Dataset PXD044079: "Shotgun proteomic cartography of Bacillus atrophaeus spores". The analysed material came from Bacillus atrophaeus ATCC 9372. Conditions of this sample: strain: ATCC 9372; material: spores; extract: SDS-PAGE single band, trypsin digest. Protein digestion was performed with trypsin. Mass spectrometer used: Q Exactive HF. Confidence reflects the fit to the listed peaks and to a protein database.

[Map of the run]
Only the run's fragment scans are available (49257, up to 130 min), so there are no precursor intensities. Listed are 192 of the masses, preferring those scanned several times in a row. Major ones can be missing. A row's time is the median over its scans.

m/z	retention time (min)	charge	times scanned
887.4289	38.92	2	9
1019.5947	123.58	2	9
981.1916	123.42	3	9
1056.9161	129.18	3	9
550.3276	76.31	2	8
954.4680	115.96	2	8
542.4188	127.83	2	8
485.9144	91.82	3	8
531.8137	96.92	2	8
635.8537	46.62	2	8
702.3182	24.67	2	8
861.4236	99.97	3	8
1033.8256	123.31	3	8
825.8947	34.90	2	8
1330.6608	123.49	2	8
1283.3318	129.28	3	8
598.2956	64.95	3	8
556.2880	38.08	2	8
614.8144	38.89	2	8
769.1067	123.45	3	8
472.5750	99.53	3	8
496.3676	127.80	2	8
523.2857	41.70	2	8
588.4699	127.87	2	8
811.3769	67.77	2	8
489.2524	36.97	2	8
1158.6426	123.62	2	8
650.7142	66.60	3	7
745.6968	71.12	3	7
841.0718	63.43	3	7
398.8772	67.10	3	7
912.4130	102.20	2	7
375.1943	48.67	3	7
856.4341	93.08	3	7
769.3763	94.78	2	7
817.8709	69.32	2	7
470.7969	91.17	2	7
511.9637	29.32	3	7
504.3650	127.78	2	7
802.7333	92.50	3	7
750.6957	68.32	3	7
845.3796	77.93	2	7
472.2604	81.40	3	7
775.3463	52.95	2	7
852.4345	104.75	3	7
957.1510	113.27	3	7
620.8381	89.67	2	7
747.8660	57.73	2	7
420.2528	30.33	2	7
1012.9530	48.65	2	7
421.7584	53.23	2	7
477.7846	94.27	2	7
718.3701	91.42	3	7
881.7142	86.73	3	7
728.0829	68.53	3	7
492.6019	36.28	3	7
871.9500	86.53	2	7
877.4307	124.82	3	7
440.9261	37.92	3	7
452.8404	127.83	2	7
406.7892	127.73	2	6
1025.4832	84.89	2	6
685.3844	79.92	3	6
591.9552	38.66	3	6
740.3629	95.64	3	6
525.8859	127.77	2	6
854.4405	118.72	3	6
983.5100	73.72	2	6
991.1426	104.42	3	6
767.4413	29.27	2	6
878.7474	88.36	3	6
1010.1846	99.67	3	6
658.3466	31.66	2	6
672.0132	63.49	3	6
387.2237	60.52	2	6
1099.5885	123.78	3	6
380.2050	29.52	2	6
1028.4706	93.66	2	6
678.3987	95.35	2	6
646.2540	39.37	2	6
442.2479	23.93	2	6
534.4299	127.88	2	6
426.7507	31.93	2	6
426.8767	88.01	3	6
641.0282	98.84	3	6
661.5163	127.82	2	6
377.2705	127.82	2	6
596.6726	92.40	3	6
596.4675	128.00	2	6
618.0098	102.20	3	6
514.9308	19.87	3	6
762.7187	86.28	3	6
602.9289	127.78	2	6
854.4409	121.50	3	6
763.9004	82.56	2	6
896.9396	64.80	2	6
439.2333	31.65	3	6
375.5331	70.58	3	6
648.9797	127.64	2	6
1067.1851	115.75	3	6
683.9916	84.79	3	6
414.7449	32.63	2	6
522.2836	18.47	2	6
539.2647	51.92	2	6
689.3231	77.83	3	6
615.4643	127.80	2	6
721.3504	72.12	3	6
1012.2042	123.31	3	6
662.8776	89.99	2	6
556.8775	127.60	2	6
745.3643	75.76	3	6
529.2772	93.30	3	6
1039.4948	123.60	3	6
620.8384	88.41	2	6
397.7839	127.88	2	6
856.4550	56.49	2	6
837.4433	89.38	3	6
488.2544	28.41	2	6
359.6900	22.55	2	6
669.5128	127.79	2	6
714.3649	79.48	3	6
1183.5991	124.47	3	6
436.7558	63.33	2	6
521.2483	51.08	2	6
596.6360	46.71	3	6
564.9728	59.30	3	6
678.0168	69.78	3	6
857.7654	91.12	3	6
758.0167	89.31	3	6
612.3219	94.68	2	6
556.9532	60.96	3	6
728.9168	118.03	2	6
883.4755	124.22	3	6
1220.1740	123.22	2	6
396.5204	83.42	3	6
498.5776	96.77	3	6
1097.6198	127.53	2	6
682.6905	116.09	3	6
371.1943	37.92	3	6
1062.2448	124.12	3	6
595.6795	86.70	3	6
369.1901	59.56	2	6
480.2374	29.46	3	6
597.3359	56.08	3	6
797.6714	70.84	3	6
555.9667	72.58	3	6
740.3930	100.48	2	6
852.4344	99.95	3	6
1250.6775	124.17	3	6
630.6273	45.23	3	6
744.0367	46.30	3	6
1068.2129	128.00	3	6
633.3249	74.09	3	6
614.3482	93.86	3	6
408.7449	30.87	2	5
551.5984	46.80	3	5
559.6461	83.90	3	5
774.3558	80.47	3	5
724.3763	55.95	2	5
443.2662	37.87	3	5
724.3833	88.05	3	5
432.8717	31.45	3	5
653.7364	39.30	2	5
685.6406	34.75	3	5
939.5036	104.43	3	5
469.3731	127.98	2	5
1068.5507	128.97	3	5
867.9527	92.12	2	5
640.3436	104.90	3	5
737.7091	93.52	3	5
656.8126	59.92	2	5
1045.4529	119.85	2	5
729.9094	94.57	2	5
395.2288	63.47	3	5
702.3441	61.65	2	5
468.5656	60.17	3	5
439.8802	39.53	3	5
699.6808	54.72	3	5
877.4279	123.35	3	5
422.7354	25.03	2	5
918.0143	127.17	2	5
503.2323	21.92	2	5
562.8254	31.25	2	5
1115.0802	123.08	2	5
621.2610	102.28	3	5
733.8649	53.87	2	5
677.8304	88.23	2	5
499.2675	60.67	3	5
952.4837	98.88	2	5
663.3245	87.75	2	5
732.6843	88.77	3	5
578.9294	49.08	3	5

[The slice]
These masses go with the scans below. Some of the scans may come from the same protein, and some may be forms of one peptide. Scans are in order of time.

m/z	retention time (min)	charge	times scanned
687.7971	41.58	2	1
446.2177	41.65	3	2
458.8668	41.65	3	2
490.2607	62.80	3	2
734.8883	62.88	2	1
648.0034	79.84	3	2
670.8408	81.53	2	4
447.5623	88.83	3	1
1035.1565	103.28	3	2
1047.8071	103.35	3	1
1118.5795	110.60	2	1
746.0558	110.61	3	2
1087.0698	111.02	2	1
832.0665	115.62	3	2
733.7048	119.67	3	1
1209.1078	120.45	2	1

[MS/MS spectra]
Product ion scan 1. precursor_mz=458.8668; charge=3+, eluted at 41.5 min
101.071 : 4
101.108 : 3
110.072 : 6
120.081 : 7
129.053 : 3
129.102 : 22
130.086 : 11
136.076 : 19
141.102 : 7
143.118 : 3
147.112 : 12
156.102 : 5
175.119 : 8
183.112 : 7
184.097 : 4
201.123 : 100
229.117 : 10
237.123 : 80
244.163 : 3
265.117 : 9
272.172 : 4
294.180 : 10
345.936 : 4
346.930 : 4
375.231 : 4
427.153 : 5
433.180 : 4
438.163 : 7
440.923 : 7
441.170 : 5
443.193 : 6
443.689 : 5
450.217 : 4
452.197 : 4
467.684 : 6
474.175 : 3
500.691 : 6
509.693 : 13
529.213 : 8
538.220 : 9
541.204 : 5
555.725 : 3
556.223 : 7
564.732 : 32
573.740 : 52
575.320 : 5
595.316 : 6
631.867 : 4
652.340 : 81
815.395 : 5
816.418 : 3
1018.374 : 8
Possible identities:
1. DIAGDENKAEFK with a calcium ion in place of two protons (+37.947 Da); the site is not settled 0.90
Assignments:
a_2: 201.123
y_10(2+): 573.740
y_10-H2O(2+): 564.732
y_1-H2O: 129.102
y_1: 147.112
y_1-NH3: 130.086
b_2: 229.117
y_2: 294.180
y_9(2+): 538.220
y_9-H2O(2+): 529.213
Imm-F: 120.081
y_7-H2O(2+): 443.193
b_9-H2O(2+): 467.684
b_8(2+): 441.170
b_10(2+): 541.204
y_7(2+): 452.197
Imm-K: 101.108

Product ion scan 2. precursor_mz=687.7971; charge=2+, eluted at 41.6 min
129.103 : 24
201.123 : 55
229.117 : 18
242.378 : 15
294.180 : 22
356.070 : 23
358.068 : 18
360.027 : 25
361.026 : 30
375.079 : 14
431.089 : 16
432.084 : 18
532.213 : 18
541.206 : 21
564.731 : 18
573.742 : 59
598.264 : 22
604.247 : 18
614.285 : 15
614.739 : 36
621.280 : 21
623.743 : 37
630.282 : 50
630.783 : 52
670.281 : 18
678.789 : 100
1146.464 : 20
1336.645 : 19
Possible identities:
1. DIAGDENKAEFK, carrying a calcium ion in place of two protons (+37.947 Da) at an undetermined site 0.40
Assignments:
prec-H2O(2+): 678.789
y_10(2+): 573.742
a_2: 201.123
y_11(2+) M+1: 630.783
y_11(2+): 630.282
b_11(2+): 614.739
y_1-H2O: 129.103
y_2: 294.180
b_10(2+): 541.206
y_11-H2O(2+): 621.280
y_10: 1146.464
y_4: 532.213
b_2: 229.117
y_10-H2O(2+): 564.731

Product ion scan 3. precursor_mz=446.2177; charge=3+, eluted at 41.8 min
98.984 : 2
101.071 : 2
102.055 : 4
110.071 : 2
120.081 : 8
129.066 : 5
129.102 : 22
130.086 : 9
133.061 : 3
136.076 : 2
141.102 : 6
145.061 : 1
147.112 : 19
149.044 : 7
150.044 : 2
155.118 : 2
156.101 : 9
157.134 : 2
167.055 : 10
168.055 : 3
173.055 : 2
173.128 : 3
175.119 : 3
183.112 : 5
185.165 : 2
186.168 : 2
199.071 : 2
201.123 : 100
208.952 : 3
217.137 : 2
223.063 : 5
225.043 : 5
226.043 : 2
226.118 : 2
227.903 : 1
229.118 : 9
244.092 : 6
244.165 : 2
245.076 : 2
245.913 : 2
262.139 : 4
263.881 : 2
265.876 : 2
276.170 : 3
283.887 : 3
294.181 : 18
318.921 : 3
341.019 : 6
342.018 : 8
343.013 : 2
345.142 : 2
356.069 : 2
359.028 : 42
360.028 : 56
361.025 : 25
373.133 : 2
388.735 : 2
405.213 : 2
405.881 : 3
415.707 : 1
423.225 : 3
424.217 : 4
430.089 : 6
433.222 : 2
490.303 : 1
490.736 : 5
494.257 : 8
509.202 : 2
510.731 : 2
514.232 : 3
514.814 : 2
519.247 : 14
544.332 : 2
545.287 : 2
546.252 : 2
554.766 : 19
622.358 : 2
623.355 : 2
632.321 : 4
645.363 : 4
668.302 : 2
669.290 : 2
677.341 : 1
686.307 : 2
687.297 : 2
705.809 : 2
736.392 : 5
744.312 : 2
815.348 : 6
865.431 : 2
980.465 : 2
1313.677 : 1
Against scan 1, the neutral mass is about 37.95 Da lighter. The peaks in common include scan 1's b_2, y_1 and y_2. Shifted by that mass, divided by the ion's charge: scan 1's y_7(2+) to 433.222, y_9(2+) to 519.247, y_10(2+) to 554.766.
Possible identities:
1. DIAGDENKAEFK 0.99
Assignments:
a_2: 201.123
y_1-H2O: 129.102
y_10(2+): 554.766
y_1: 147.112
y_2: 294.181
y_9(2+): 519.247
y_1-NH3: 130.086
b_2: 229.118
y_4: 494.257
Imm-F: 120.081
EN internal: 244.092
AG internal: 129.066
y_6: 736.392
y_8(2+): 490.736
y_7-H2O(2+): 424.217
Imm-E: 102.055
y_3: 423.225
y_2-H2O: 276.170
AG-CO internal: 101.071
y_8: 980.465
y_3-H2O: 405.213
DE internal: 245.076
y_9-NH3(2+): 510.731
y_7(2+): 433.222
AGDE internal: 373.133
y_10-NH3(2+): 546.252
y_7: 865.431
GD internal: 173.055
y_5: 622.358
GD-CO internal: 145.061

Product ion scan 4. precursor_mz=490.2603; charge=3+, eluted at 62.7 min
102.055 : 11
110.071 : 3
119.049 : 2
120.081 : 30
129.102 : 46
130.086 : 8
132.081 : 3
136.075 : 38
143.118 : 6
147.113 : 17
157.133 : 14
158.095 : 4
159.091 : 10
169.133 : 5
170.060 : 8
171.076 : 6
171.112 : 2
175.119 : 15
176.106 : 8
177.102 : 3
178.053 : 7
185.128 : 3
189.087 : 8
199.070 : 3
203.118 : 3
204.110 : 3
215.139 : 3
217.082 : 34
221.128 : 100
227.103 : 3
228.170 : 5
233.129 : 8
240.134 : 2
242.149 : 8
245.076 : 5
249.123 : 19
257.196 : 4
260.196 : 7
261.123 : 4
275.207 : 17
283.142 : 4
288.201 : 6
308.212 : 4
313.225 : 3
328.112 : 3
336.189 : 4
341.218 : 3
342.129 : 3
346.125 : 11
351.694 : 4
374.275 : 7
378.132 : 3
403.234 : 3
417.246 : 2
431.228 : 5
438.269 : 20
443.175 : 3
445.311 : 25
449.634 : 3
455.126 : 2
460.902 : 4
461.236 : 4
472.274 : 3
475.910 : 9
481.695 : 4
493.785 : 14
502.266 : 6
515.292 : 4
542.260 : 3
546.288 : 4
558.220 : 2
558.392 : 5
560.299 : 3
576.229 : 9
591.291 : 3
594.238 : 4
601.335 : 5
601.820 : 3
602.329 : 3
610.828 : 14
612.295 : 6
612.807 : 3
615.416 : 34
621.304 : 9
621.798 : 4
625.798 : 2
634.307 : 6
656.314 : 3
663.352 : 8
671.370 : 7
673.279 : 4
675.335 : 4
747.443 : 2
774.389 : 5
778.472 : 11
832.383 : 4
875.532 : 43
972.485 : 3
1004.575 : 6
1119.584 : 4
Possible identities:
1. TFTDEPYGIAVKK 0.99
Assignments:
a_2: 221.128
y_1-H2O: 129.102
y_8: 875.532
Imm-Y: 136.075
y_6: 615.416
TD internal: 217.082
Imm-F: 120.081
y_4: 445.311
y_8(2+): 438.269
b_2: 249.123
y_1: 147.113
y_2: 275.207
IA-CO internal: 157.133
y_11(2+): 610.828
y_9-H2O(2+): 493.785
y_7: 778.472
TDE internal: 346.125
Imm-E: 102.055
b_5-H2O: 576.229
y_1-NH3: 130.086
GIA internal: 242.149
TD-CO internal: 189.087
PY-CO internal: 233.129
y_3: 374.275
PYGIA internal: 502.266
GI-CO internal: 143.118
y_9: 1004.575
y_5: 558.392
PYGI internal: 431.228
PYGIAV internal: 601.335
DE internal: 245.076
VK internal: 228.170
b_5: 594.238
PY internal: 261.123
b_6-H2O: 673.279
y_2-H2O: 257.196
y_6(2+): 308.212
y_10(2+): 560.299
TD-H2O internal: 199.070
TDEP internal: 443.175
GIAV internal: 341.218
TDE-H2O internal: 328.112
IA internal: 185.128
DEP internal: 342.129
EP internal: 227.103
y_11-H2O(2+): 601.820
GI internal: 171.112

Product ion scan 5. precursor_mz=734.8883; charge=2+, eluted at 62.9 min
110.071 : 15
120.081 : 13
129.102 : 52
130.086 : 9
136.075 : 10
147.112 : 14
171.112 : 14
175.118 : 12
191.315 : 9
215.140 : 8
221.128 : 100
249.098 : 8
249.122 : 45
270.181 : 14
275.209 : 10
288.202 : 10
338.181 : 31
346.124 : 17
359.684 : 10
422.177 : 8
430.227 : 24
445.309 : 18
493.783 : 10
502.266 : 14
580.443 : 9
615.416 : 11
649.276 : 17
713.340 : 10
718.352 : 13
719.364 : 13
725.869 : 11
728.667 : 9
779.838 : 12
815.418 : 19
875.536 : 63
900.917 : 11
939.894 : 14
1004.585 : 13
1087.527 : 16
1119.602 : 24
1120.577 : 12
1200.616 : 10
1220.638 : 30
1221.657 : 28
Same neutral mass as scan 4, in a different charge state and at about the same time. Recurring here: that scan's b_2, y_1, y_2, y_4, y_6, y_8 and y_9.
Possible identities:
1. TFTDEPYGIAVKK 0.99
Assignments:
a_2: 221.128
y_8: 875.536
y_1-H2O: 129.102
b_2: 249.122
y_11: 1220.638
y_10: 1119.602
y_4: 445.309
TDE internal: 346.124
y_1: 147.112
PYGIA internal: 502.266
Imm-F: 120.081
y_9: 1004.585
prec-H2O(2+): 725.869
y_6: 615.416
Imm-Y: 136.075
y_9-H2O(2+): 493.783
y_2: 275.209
y_1-NH3: 130.086
Apparently also in the isolation window: VAVIGQSGNLTPADK [z=2] - b_2 171.112, b_3 270.181, y_4 430.227, y_8 815.418, y_11 1087.527, y_12 1200.616

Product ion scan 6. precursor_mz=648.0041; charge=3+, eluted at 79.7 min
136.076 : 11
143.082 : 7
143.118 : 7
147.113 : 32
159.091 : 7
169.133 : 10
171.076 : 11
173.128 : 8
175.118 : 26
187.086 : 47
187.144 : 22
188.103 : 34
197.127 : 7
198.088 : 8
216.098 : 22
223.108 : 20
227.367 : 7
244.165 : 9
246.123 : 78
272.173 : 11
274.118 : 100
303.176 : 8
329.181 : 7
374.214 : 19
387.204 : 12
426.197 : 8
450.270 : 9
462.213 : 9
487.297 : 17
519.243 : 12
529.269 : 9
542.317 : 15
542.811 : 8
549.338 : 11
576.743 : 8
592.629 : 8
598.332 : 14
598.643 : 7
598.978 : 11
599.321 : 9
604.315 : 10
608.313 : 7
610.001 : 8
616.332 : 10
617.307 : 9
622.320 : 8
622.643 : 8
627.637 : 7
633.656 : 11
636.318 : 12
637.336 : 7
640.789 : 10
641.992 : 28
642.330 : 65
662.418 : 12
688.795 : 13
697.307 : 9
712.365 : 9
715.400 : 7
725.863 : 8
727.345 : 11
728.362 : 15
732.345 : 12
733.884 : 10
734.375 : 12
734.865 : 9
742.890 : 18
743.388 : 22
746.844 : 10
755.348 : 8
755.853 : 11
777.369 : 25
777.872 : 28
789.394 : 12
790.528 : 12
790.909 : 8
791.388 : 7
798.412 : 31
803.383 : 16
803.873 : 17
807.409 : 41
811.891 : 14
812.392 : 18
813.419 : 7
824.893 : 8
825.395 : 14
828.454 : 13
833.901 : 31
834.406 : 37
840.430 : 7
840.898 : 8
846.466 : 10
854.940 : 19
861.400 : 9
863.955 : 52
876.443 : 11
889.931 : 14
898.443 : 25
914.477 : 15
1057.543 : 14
Possible identities:
1. NTLEAIKDNDKIVFGVK plus a calcium ion in place of two protons (+37.947 Da), site not determined 0.90
Assignments:
prec-NH3(3+): 642.330
y_15(2+): 863.955
y_14(2+): 807.409
a_2: 188.103
y_1: 147.113
y_14-H2O(2+): 798.412
prec-H2O(3+): 641.992
b_16(2+): 898.443
b_2: 216.098
y_13(2+) M+1: 743.388
y_15-H2O(2+): 854.940
b_14-NH3(2+) M+1: 812.392
y_13(2+): 742.890
y_16(2+): 914.477
b_16-NH3(2+): 889.931
b_14-NH3(2+): 811.891
y_9: 1057.543
y_13-NH3(2+): 734.375
y_6: 662.418
y_7: 790.528
y_5: 549.338
b_11(2+): 640.789
y_13-H2O(2+): 733.884
y_4: 450.270
b_5: 529.269
b_2-H2O: 198.088
b_10(2+): 576.743
b_3: 329.181

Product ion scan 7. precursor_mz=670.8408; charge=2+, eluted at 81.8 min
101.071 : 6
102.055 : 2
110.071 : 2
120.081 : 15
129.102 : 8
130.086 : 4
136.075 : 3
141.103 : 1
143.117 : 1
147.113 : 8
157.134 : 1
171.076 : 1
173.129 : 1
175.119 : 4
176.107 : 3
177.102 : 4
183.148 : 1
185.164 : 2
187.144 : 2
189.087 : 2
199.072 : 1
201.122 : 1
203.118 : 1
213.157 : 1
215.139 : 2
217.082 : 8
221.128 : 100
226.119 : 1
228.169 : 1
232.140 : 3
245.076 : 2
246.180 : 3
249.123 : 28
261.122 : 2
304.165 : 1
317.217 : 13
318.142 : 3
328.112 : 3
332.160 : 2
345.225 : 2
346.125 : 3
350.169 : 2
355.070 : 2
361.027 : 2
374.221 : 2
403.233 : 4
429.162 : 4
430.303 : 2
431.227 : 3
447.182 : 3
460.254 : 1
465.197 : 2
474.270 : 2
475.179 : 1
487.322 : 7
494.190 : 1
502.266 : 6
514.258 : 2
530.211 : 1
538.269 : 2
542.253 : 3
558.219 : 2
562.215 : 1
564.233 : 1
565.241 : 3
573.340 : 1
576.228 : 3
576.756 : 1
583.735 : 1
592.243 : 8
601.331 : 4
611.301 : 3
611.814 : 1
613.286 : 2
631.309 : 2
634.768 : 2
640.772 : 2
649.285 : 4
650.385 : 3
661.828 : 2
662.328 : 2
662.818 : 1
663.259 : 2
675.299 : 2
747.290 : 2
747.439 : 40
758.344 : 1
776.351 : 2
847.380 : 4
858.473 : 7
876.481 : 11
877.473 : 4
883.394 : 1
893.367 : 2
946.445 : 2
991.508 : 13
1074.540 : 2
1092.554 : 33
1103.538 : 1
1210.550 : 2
Compared with scan 4, the neutral mass is about 128.09 Da lighter. Shared peaks include scan 4's b_2 and y_1. Shifted by that mass: that scan's y_3 to 246.180 (y_2 here), y_4 to 317.217 (y_3 here), y_5 to 430.303 (y_4 here), y_6 to 487.322 (y_5 here), y_7 to 650.385 (y_6 here).
Possible identities:
1. TFTDEPYGIAVK 0.99
Assignments:
a_2: 221.128
y_7: 747.439
y_10: 1092.554
b_2: 249.123
Imm-F: 120.081
y_3: 317.217
y_9: 991.508
y_8: 876.481
y_1: 147.113
y_1-H2O: 129.102
TD internal: 217.082
y_8-H2O: 858.473
y_5: 487.322
PYGIA internal: 502.266
y_1-NH3: 130.086
PYGIAV internal: 601.331
TDE internal: 346.125
y_6: 650.385
TDE-H2O internal: 328.112
b_4-H2O: 447.182
b_5-H2O: 576.228
PYGI internal: 431.227
Imm-Y: 136.075
y_2: 246.180
PYG internal: 318.142
y_7(2+): 374.221
b_3: 350.169
prec-NH3(2+): 662.328
b_8-H2O: 893.367
y_4: 430.303
TD-CO internal: 189.087
DE internal: 245.076
y_10-H2O: 1074.540
prec-H2O(2+): 661.828
PY internal: 261.122
y_10-NH3(2+): 538.269
b_3-H2O: 332.160
Imm-E: 102.055
b_4: 465.197
TD-H2O internal: 199.072
y_2-H2O: 228.169

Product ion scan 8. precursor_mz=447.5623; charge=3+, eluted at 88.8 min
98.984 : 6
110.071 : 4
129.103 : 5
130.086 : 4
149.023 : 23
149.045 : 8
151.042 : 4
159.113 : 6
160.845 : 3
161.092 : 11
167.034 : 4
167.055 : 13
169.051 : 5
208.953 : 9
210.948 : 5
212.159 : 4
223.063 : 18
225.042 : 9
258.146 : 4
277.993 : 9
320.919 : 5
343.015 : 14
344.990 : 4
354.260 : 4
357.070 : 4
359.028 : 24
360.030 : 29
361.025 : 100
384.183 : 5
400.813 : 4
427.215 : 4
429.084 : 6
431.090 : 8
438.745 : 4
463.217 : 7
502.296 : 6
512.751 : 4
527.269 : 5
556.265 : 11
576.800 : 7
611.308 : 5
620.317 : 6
Possible identities:
1. TFTDEPYGIAVK 0.90
Assignments:
y_3(2+): 159.113
y_11(2+): 620.317
y_1-H2O: 129.103
y_11-H2O(2+): 611.308
y_8(2+): 438.745
y_1-NH3: 130.086

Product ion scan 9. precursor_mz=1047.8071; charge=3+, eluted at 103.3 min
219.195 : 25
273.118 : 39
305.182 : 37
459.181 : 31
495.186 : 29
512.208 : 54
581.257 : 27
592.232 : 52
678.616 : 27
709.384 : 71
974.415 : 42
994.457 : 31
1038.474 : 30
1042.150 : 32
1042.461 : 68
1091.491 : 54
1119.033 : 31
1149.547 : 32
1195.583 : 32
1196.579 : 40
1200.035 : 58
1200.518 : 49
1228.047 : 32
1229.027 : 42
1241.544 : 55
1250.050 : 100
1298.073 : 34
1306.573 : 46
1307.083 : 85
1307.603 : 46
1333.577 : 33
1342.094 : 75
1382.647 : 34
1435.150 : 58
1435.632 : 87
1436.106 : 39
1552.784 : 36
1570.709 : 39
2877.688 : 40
Possible identities:
1. SGQGEALTTDNAILYGMADENKDYQLTGK and a potassium ion in place of a proton (+37.956 Da), position not fixed by the fragments 0.40
Assignments:
y_22(2+): 1250.050
y_6: 709.384
y_26(2+): 1435.150
b_6-H2O: 512.208
y_19(2+): 1091.491
y_10 M+1: 1196.579
b_3: 273.118
y_3: 305.182
y_23-NH3(2+): 1298.073
y_10: 1195.583
b_5: 459.181

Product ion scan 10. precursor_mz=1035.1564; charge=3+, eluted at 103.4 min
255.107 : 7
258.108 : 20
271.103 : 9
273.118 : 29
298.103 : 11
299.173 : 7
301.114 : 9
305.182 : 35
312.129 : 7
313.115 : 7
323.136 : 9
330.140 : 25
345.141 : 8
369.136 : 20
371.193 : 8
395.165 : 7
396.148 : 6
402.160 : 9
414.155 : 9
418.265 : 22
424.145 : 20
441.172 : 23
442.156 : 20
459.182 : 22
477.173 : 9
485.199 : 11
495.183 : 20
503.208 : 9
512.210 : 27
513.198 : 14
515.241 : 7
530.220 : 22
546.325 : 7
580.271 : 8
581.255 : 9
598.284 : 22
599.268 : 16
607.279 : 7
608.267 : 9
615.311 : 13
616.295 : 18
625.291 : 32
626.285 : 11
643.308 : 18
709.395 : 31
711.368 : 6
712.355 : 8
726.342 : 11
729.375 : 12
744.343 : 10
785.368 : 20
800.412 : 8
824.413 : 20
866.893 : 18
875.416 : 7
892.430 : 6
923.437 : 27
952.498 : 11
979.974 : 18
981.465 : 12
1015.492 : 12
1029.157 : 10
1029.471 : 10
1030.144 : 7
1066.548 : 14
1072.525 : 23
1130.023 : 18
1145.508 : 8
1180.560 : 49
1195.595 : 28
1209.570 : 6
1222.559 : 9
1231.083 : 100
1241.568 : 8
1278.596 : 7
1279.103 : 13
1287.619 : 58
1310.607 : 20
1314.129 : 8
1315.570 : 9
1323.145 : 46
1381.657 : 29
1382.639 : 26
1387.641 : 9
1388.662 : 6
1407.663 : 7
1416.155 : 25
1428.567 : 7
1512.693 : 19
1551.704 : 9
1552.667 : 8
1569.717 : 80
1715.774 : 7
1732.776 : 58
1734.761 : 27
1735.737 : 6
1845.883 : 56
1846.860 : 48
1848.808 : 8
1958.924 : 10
Possible identities:
1. SGQGEALTTDNAILYGMADENKDYQLTGK 0.99
Assignments:
y_22(2+): 1231.083
y_14: 1569.717
y_15: 1732.776
y_23(2+): 1287.619
y_16: 1845.883
y_21(2+): 1180.560
y_24(2+): 1323.145
y_3: 305.182
b_7-H2O: 625.291
y_6: 709.395
y_12: 1381.657
b_3: 273.118
y_10: 1195.595
b_6-H2O: 512.210
y_16(2+): 923.437
b_4: 330.140
y_26(2+): 1416.155
b_5-H2O: 441.172
y_19(2+): 1072.525
b_5: 459.182
y_4: 418.265
b_6: 530.220
y_11: 1310.607
y_7: 824.413
GEA internal: 258.108
y_14(2+): 785.368
b_5-NH3: 442.156
y_13: 1512.693
b_7: 643.308
y_15(2+): 866.893
y_20(2+): 1130.023
y_17(2+): 979.974
b_6-NH3: 513.198
y_9: 1066.548
y_23-NH3(2+): 1279.103
a_7: 615.311
y_18(2+): 1015.492
b_8-H2O: 726.342
b_7-NH3: 626.285
y_8: 952.498
b_8: 744.343
prec-NH3(3+): 1029.471
y_17: 1958.924
prec-H2O(3+): 1029.157
y_22-NH3(2+): 1222.559
DNA internal: 301.114
y_14-H2O: 1551.704
y_25(2+): 1387.641
TDNA internal: 402.160
y_24-H2O(2+): 1314.129
b_12: 1145.508
y_14-NH3: 1552.667
b_13-NH3: 1241.568
GEAL internal: 371.193
y_5: 546.325
y_23-H2O(2+): 1278.596
NAI internal: 299.173
b_4-NH3: 313.115
b_4-H2O: 312.129
b_3-H2O: 255.107
y_26-NH3(2+): 1407.663
y_15-NH3: 1715.774

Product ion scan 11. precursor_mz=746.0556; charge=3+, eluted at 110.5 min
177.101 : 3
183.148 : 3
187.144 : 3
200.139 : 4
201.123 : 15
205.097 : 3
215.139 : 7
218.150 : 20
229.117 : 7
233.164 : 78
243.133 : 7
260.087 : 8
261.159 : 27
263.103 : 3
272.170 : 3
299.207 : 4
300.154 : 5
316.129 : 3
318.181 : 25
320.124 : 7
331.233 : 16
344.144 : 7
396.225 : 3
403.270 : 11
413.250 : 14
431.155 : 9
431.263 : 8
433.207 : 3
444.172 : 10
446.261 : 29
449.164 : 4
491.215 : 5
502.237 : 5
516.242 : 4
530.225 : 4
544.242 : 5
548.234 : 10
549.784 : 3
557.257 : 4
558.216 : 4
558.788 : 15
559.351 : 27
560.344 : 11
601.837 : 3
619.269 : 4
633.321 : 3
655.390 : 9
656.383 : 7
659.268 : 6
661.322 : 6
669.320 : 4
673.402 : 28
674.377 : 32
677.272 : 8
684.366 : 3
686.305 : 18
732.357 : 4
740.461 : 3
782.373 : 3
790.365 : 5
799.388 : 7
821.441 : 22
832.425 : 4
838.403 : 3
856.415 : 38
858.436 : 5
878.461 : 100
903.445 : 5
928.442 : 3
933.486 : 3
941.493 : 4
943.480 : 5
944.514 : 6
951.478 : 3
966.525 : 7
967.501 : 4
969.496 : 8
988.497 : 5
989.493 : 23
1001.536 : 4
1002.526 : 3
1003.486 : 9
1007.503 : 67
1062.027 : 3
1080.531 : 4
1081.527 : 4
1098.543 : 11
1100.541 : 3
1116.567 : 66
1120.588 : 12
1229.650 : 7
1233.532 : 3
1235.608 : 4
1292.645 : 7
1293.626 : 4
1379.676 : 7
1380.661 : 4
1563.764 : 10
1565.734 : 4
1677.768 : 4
Possible identities:
1. LFGLKNPSSGDIEGFDIDIAK 0.99
Assignments:
y_8: 878.461
a_2: 233.164
y_9: 1007.503
b_11: 1116.567
y_6: 674.377
y_4: 446.261
b_6: 673.402
b_5: 559.351
b_2: 261.159
b_3: 318.181
y_9-H2O: 989.493
y_7: 821.441
y_2: 218.150
y_3: 331.233
b_11(2+): 558.788
y_2-NH3: 201.123
b_4-H2O: 413.250
y_10: 1120.588
b_11-H2O: 1098.543
a_4: 403.270
PSSGD internal: 444.172
y_15: 1563.764
b_6-H2O: 655.390
SGD internal: 260.087
b_4: 431.263
DID internal: 344.144
IE-CO internal: 215.139
y_13: 1379.676
IE internal: 243.133
b_6-NH3: 656.383
b_12: 1229.650
y_12: 1292.645
DI internal: 229.117
GFD internal: 320.124
b_9: 944.514
IEG internal: 300.154
FDID internal: 491.215
y_17(2+): 903.445
y_19(2+): 988.497
GLK internal: 299.207
y_2-H2O: 200.139
EGFD internal: 449.164
y_16: 1677.768
y_11: 1235.608
PSSGDI internal: 557.257
b_10: 1001.536
y_18-NH3(2+): 951.478
b_11-H2O(2+): 549.784
FG internal: 205.097
y_15(2+): 782.373
y_20(2+): 1062.027
GFDI internal: 433.207
FD internal: 263.103
FG-CO internal: 177.101

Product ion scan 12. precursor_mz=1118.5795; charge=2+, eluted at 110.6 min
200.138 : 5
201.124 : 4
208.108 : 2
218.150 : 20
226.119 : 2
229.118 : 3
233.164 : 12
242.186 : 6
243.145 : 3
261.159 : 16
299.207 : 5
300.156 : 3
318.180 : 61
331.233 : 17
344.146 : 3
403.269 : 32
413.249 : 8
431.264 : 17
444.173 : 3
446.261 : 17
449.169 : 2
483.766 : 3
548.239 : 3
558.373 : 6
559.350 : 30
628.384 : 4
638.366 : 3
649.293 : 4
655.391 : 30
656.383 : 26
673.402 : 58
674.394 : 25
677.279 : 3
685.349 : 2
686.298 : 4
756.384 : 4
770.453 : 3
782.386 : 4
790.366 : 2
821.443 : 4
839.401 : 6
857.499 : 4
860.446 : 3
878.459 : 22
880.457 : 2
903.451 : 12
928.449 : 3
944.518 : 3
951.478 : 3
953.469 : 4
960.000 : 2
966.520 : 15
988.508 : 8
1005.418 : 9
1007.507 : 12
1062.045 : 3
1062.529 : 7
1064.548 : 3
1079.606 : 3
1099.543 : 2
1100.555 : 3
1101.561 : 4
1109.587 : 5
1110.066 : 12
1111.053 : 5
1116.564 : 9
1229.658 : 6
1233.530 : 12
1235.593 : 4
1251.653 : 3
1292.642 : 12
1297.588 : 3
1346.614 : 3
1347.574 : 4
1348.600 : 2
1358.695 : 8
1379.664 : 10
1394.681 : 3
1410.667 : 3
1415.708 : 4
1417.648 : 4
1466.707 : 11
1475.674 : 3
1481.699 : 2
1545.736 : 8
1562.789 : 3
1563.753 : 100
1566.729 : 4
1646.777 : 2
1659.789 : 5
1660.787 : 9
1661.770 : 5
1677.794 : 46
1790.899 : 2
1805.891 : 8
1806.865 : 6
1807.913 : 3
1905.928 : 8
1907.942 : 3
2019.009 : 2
Same neutral mass as scan 11, at another charge and at about the same time. Shared peaks include scan 11's y_11, y_12, y_13, y_15, y_15(2+), y_17(2+), y_19(2+) and y_20(2+).
Possible identities:
1. LFGLKNPSSGDIEGFDIDIAK 0.99
Assignments:
y_15: 1563.753
b_3: 318.180
b_6: 673.402
b_16: 1677.794
a_4: 403.269
b_5: 559.350
b_6-H2O: 655.391
b_6-NH3: 656.383
y_8: 878.459
y_2: 218.150
b_4: 431.264
y_4: 446.261
y_3: 331.233
b_2: 261.159
prec-NH3(2+): 1110.066
y_9: 1007.507
y_17(2+): 903.451
a_2: 233.164
y_12: 1292.642
y_14: 1466.707
y_13: 1379.664
b_16-NH3: 1660.787
b_11: 1116.564
b_18: 1905.928
b_13: 1358.695
y_19(2+): 988.508
b_15-NH3: 1545.736
y_17: 1805.891
b_4-H2O: 413.249
b_12: 1229.658
LK internal: 242.186
b_16(2+): 839.401
GLK internal: 299.207
prec-H2O(2+): 1109.587
b_16-H2O: 1659.789
y_2-H2O: 200.138
b_18(2+): 953.469
y_11: 1235.593
b_8: 857.499
y_7: 821.443
y_15(2+): 782.386
y_2-NH3: 201.124
b_14: 1415.708
DID internal: 344.146
b_15: 1562.789
PSSGD internal: 444.173
b_7: 770.453
y_20(2+): 1062.045
b_9: 944.518
y_18-NH3(2+): 951.478
y_8-H2O: 860.446
IEG internal: 300.156
b_11-NH3 M+1: 1100.555
b_2-H2O: 243.145
DI internal: 229.118
b_17: 1790.899
EGFD internal: 449.169
y_18(2+): 960.000
b_11-NH3: 1099.543
b_19: 2019.009

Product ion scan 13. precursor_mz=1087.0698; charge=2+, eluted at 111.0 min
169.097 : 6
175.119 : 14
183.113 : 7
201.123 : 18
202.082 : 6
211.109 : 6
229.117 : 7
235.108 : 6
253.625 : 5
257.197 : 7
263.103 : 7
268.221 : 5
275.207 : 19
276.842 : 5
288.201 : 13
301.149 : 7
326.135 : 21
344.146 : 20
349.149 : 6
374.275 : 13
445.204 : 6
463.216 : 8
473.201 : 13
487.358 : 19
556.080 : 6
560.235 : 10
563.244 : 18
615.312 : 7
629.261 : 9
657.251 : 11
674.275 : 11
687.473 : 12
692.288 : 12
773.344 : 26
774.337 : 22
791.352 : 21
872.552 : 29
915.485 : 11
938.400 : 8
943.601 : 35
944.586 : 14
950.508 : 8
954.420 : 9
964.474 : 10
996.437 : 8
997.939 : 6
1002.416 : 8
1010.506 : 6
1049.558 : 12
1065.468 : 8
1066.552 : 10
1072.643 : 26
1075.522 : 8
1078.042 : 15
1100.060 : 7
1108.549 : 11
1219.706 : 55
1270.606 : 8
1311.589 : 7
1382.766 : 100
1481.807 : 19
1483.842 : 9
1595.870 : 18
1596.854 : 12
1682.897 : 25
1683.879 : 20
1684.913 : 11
Possible identities:
1. EVDFSNVYFEAGQSLLVKK 0.90
Assignments:
y_12: 1382.766
y_11: 1219.706
y_9: 943.601
y_8: 872.552
b_7-H2O: 773.344
y_10: 1072.643
y_15: 1682.897
b_7-NH3: 774.337
b_7: 791.352
b_3-H2O: 326.135
b_3: 344.146
y_2: 275.207
y_13: 1481.807
y_4: 487.358
y_14: 1595.870
a_2: 201.123
prec-H2O(2+): 1078.042
y_3: 374.275
b_4-H2O: 473.201
b_6: 692.288
y_6: 687.473
y_16(2+): 915.485
b_6-H2O: 674.275
b_5-H2O: 560.235
b_8: 954.420
b_2: 229.117
SNV internal: 301.149
y_2-H2O: 257.197
DF internal: 263.103
SN internal: 202.082
FS internal: 235.108
b_2-H2O: 211.109
FSN internal: 349.149

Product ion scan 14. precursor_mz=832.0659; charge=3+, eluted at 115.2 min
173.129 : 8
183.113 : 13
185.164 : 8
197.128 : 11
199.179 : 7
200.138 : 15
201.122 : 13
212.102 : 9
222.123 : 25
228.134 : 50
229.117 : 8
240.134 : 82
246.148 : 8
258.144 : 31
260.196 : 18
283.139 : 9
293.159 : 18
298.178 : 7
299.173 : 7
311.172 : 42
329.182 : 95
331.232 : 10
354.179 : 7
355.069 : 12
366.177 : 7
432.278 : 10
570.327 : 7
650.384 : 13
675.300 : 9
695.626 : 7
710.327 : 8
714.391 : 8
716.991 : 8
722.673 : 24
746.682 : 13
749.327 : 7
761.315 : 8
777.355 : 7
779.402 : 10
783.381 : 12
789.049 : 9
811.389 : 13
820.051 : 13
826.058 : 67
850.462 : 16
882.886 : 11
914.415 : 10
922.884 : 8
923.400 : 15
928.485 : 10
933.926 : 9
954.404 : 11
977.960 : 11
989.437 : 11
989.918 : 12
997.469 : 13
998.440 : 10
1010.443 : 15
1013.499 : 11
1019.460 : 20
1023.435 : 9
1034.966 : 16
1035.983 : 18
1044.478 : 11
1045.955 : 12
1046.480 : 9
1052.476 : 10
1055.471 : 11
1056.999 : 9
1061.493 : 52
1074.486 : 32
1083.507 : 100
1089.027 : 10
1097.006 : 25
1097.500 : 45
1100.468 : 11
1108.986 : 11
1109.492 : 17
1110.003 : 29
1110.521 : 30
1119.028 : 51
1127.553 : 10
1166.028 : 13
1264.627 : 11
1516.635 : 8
Possible identities:
1. EKAPNATVLEFENYAEAFTALK plus a calcium ion in place of two protons (+37.947 Da), site not determined 0.40
Assignments:
y_19(2+): 1083.507
b_3: 329.182
b_2-H2O: 240.134
prec-H2O(3+): 826.058
y_20(2+): 1119.028
b_3-H2O: 311.172
b_10-NH3: 1074.486
b_2: 258.144
y_20-NH3(2+): 1110.521
y_20-H2O(2+): 1110.003
y_19(3+): 722.673
y_2: 260.196
b_20-NH3(2+): 1109.492
y_18(2+): 1034.966
y_8: 850.462
KA internal: 200.138
TV-H2O internal: 183.113
y_6: 650.384
b_21-NH3(2+): 1166.028
TV internal: 201.122
b_20-H2O(2+): 1108.986
y_17(2+): 977.960
y_3: 331.232
y_10: 1127.553
y_4: 432.278
APN internal: 283.139
b_18-NH3(2+): 1023.435
PN internal: 212.102
y_16-NH3(2+): 933.926
y_21(3+): 789.049
b_12-H2O(2+): 675.300
TV-CO internal: 173.129

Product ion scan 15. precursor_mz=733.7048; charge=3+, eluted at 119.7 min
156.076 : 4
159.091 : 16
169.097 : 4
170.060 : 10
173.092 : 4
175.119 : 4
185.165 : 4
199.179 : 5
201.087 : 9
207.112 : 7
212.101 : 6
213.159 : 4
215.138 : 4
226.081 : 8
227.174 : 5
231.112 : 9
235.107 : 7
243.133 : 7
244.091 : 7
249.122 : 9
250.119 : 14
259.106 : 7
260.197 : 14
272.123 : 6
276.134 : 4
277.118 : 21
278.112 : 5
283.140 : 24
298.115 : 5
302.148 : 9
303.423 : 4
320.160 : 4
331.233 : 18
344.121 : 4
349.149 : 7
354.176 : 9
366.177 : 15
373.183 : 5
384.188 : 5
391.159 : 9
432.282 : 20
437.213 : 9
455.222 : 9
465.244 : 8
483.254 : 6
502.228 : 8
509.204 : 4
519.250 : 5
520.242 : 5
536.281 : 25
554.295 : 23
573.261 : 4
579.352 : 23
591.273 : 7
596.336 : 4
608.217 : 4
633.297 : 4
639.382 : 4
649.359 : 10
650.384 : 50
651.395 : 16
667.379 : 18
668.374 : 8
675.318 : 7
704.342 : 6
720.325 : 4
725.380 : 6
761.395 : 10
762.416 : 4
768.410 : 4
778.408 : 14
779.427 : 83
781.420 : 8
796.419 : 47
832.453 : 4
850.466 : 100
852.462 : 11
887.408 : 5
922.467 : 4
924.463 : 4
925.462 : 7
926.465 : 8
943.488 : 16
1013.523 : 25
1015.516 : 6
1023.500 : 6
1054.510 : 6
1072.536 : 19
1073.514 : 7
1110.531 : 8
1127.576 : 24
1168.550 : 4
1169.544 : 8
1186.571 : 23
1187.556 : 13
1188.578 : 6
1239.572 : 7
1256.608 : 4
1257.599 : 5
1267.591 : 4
Possible identities:
1. APNATVLEFENYAEAFTALK 0.98
Assignments:
y_8: 850.466
y_7: 779.427
y_6: 650.384
b_8: 796.419
y_9: 1013.523
b_6-H2O: 536.281
y_10: 1127.576
b_3: 283.140
b_6: 554.295
b_11: 1186.571
y_5: 579.352
EF internal: 277.118
y_4: 432.282
b_10: 1072.536
b_7: 667.379
y_3: 331.233
b_9: 943.488
NY-CO internal: 250.119
b_8-H2O: 778.408
y_2: 260.197
b_7-H2O: 649.359
AE internal: 201.087
FEN internal: 391.159
AFT-H2O internal: 302.148
b_4: 354.176
FT internal: 249.122
b_5: 455.222
FT-H2O internal: 231.112
b_5-H2O: 437.213
y_10-NH3: 1110.531
b_11-NH3: 1169.544
EN-H2O internal: 226.081
b_9-NH3: 926.465
LE internal: 243.133
YA-CO internal: 207.112
EF-H2O internal: 259.106
b_9-H2O: 925.462
YA internal: 235.107
NYA internal: 349.149
y_11-NH3: 1239.572
EN internal: 244.091
b_10-H2O: 1054.510
AEA internal: 272.123
PNATV internal: 483.254
PN internal: 212.101
PNAT internal: 384.188
NY internal: 278.112
y_11: 1256.608
AFT internal: 320.160
PNATVL internal: 596.336
VL internal: 213.159
AT internal: 173.092
y_7-NH3: 762.416
y_8-H2O: 832.453
VL-CO internal: 185.165
b_11-H2O: 1168.550
b_2: 169.097
a_7: 639.382
LE-CO internal: 215.138

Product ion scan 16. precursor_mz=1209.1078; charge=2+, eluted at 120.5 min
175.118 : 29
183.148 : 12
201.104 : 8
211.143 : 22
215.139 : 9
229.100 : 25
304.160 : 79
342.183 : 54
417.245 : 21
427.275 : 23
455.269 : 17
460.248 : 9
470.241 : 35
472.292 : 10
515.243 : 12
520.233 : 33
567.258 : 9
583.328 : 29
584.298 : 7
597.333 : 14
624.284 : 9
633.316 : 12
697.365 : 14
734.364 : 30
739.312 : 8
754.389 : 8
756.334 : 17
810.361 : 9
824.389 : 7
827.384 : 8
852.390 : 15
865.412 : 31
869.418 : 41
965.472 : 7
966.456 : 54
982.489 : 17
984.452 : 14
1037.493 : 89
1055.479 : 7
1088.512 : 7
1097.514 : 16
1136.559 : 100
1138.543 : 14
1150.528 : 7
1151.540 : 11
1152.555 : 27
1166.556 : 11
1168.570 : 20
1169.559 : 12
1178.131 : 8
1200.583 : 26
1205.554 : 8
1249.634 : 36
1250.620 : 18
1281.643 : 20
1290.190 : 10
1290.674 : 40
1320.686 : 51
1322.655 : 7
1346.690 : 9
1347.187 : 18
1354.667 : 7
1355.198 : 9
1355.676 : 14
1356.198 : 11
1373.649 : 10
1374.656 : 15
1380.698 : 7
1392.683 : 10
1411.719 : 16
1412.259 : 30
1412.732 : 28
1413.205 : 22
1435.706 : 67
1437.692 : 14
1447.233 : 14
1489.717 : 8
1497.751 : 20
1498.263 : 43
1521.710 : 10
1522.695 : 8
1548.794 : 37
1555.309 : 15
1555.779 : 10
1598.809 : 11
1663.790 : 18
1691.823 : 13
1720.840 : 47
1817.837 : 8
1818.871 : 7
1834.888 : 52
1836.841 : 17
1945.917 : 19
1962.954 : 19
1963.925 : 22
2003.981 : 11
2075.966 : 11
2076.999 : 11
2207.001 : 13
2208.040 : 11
Possible identities:
1. IPMLQNGDIDAIVATMTITDER 0.99
Assignments:
y_10: 1136.559
y_9: 1037.493
y_2: 304.160
y_13: 1435.706
y_8: 966.456
b_3: 342.183
y_17: 1834.888
y_12: 1320.686
y_16: 1720.840
b_8: 869.418
y_14: 1548.794
y_11: 1249.634
PMLQ internal: 470.241
y_4: 520.233
y_7: 865.412
y_6: 734.364
y_1: 175.118
b_5: 583.328
y_21(2+): 1152.555
prec-NH3(2+): 1200.583
PM internal: 229.100
a_4: 427.275
b_2: 211.143
b_11: 1168.570
b_12: 1281.643
y_18-NH3: 1945.917
y_18: 1962.954
y_15: 1663.790
b_9: 982.489
b_4: 455.269
b_10: 1097.514
b_8-NH3: 852.390
b_6: 697.365
a_2: 183.148
y_5: 633.316
b_11-NH3: 1151.540
TI internal: 215.139
b_7: 754.389
y_17-NH3: 1817.837
PM-CO internal: 201.104
b_9-NH3: 965.472
b_13: 1380.698

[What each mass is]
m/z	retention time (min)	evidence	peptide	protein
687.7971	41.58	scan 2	DIAGDENKAEFK + a calcium ion in place of two protons (+37.947 Da) (site open) (only a guess)	Glutamine ABC transporter (Glutamine-binding lipoprotein) (A0ABM5LZH1), if the peptide is right
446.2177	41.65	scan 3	DIAGDENKAEFK	Glutamine ABC transporter (Glutamine-binding lipoprotein) (A0ABM5LZH1)
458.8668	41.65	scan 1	DIAGDENKAEFK plus a calcium ion in place of two protons (+37.947 Da), site not determined	Glutamine ABC transporter (Glutamine-binding lipoprotein) (A0ABM5LZH1)
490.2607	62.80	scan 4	TFTDEPYGIAVKK	Glutamine ABC transporter (Glutamine-binding lipoprotein) (A0ABM5LZH1)
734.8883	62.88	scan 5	TFTDEPYGIAVKK	Glutamine ABC transporter (Glutamine-binding lipoprotein) (A0ABM5LZH1)
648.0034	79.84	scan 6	NTLEAIKDNDKIVFGVK with a calcium ion in place of two protons (+37.947 Da); the site is not settled	Glutamine ABC transporter (Glutamine-binding lipoprotein) (A0ABM5LZH1)
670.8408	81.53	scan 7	TFTDEPYGIAVK	Glutamine ABC transporter (Glutamine-binding lipoprotein) (A0ABM5LZH1)
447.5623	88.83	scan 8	TFTDEPYGIAVK	Glutamine ABC transporter (Glutamine-binding lipoprotein) (A0ABM5LZH1)
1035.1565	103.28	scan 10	SGQGEALTTDNAILYGMADENKDYQLTGK	Glutamine ABC transporter (Glutamine-binding lipoprotein) (A0ABM5LZH1)
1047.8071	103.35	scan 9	SGQGEALTTDNAILYGMADENKDYQLTGK, carrying a potassium ion in place of a proton (+37.956 Da) at an undetermined site (only a guess)	Glutamine ABC transporter (Glutamine-binding lipoprotein) (A0ABM5LZH1), if the peptide is right
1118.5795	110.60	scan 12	LFGLKNPSSGDIEGFDIDIAK	Glutamine ABC transporter (Glutamine-binding lipoprotein) (A0ABM5LZH1)
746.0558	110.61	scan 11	LFGLKNPSSGDIEGFDIDIAK	Glutamine ABC transporter (Glutamine-binding lipoprotein) (A0ABM5LZH1)
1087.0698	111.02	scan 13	EVDFSNVYFEAGQSLLVKK	Glutamine ABC transporter (Glutamine-binding lipoprotein) (A0ABM5LZH1)
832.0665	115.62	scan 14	EKAPNATVLEFENYAEAFTALK + a calcium ion in place of two protons (+37.947 Da) (site open) (only a guess)	Glutamine ABC transporter (Glutamine-binding lipoprotein) (A0ABM5LZH1), if the peptide is right
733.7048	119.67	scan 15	APNATVLEFENYAEAFTALK	Glutamine ABC transporter (Glutamine-binding lipoprotein) (A0ABM5LZH1)
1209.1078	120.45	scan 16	IPMLQNGDIDAIVATMTITDER	Glutamine ABC transporter (Glutamine-binding lipoprotein) (A0ABM5LZH1)

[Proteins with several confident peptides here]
- Scans 1, 3, 4, 5, 6, 7, 8, 10, 11, 12, 13, 15 and 16: 9 peptides of Glutamine ABC transporter (Glutamine-binding lipoprotein) (BATR1942_11435, A0ABM5LZH1). These scans cover residues 39-55, 60-80, 85-96, 104-125, 128-146 and 178-239 of its 275 residues. Scans 2, 9 and 14 may belong here too.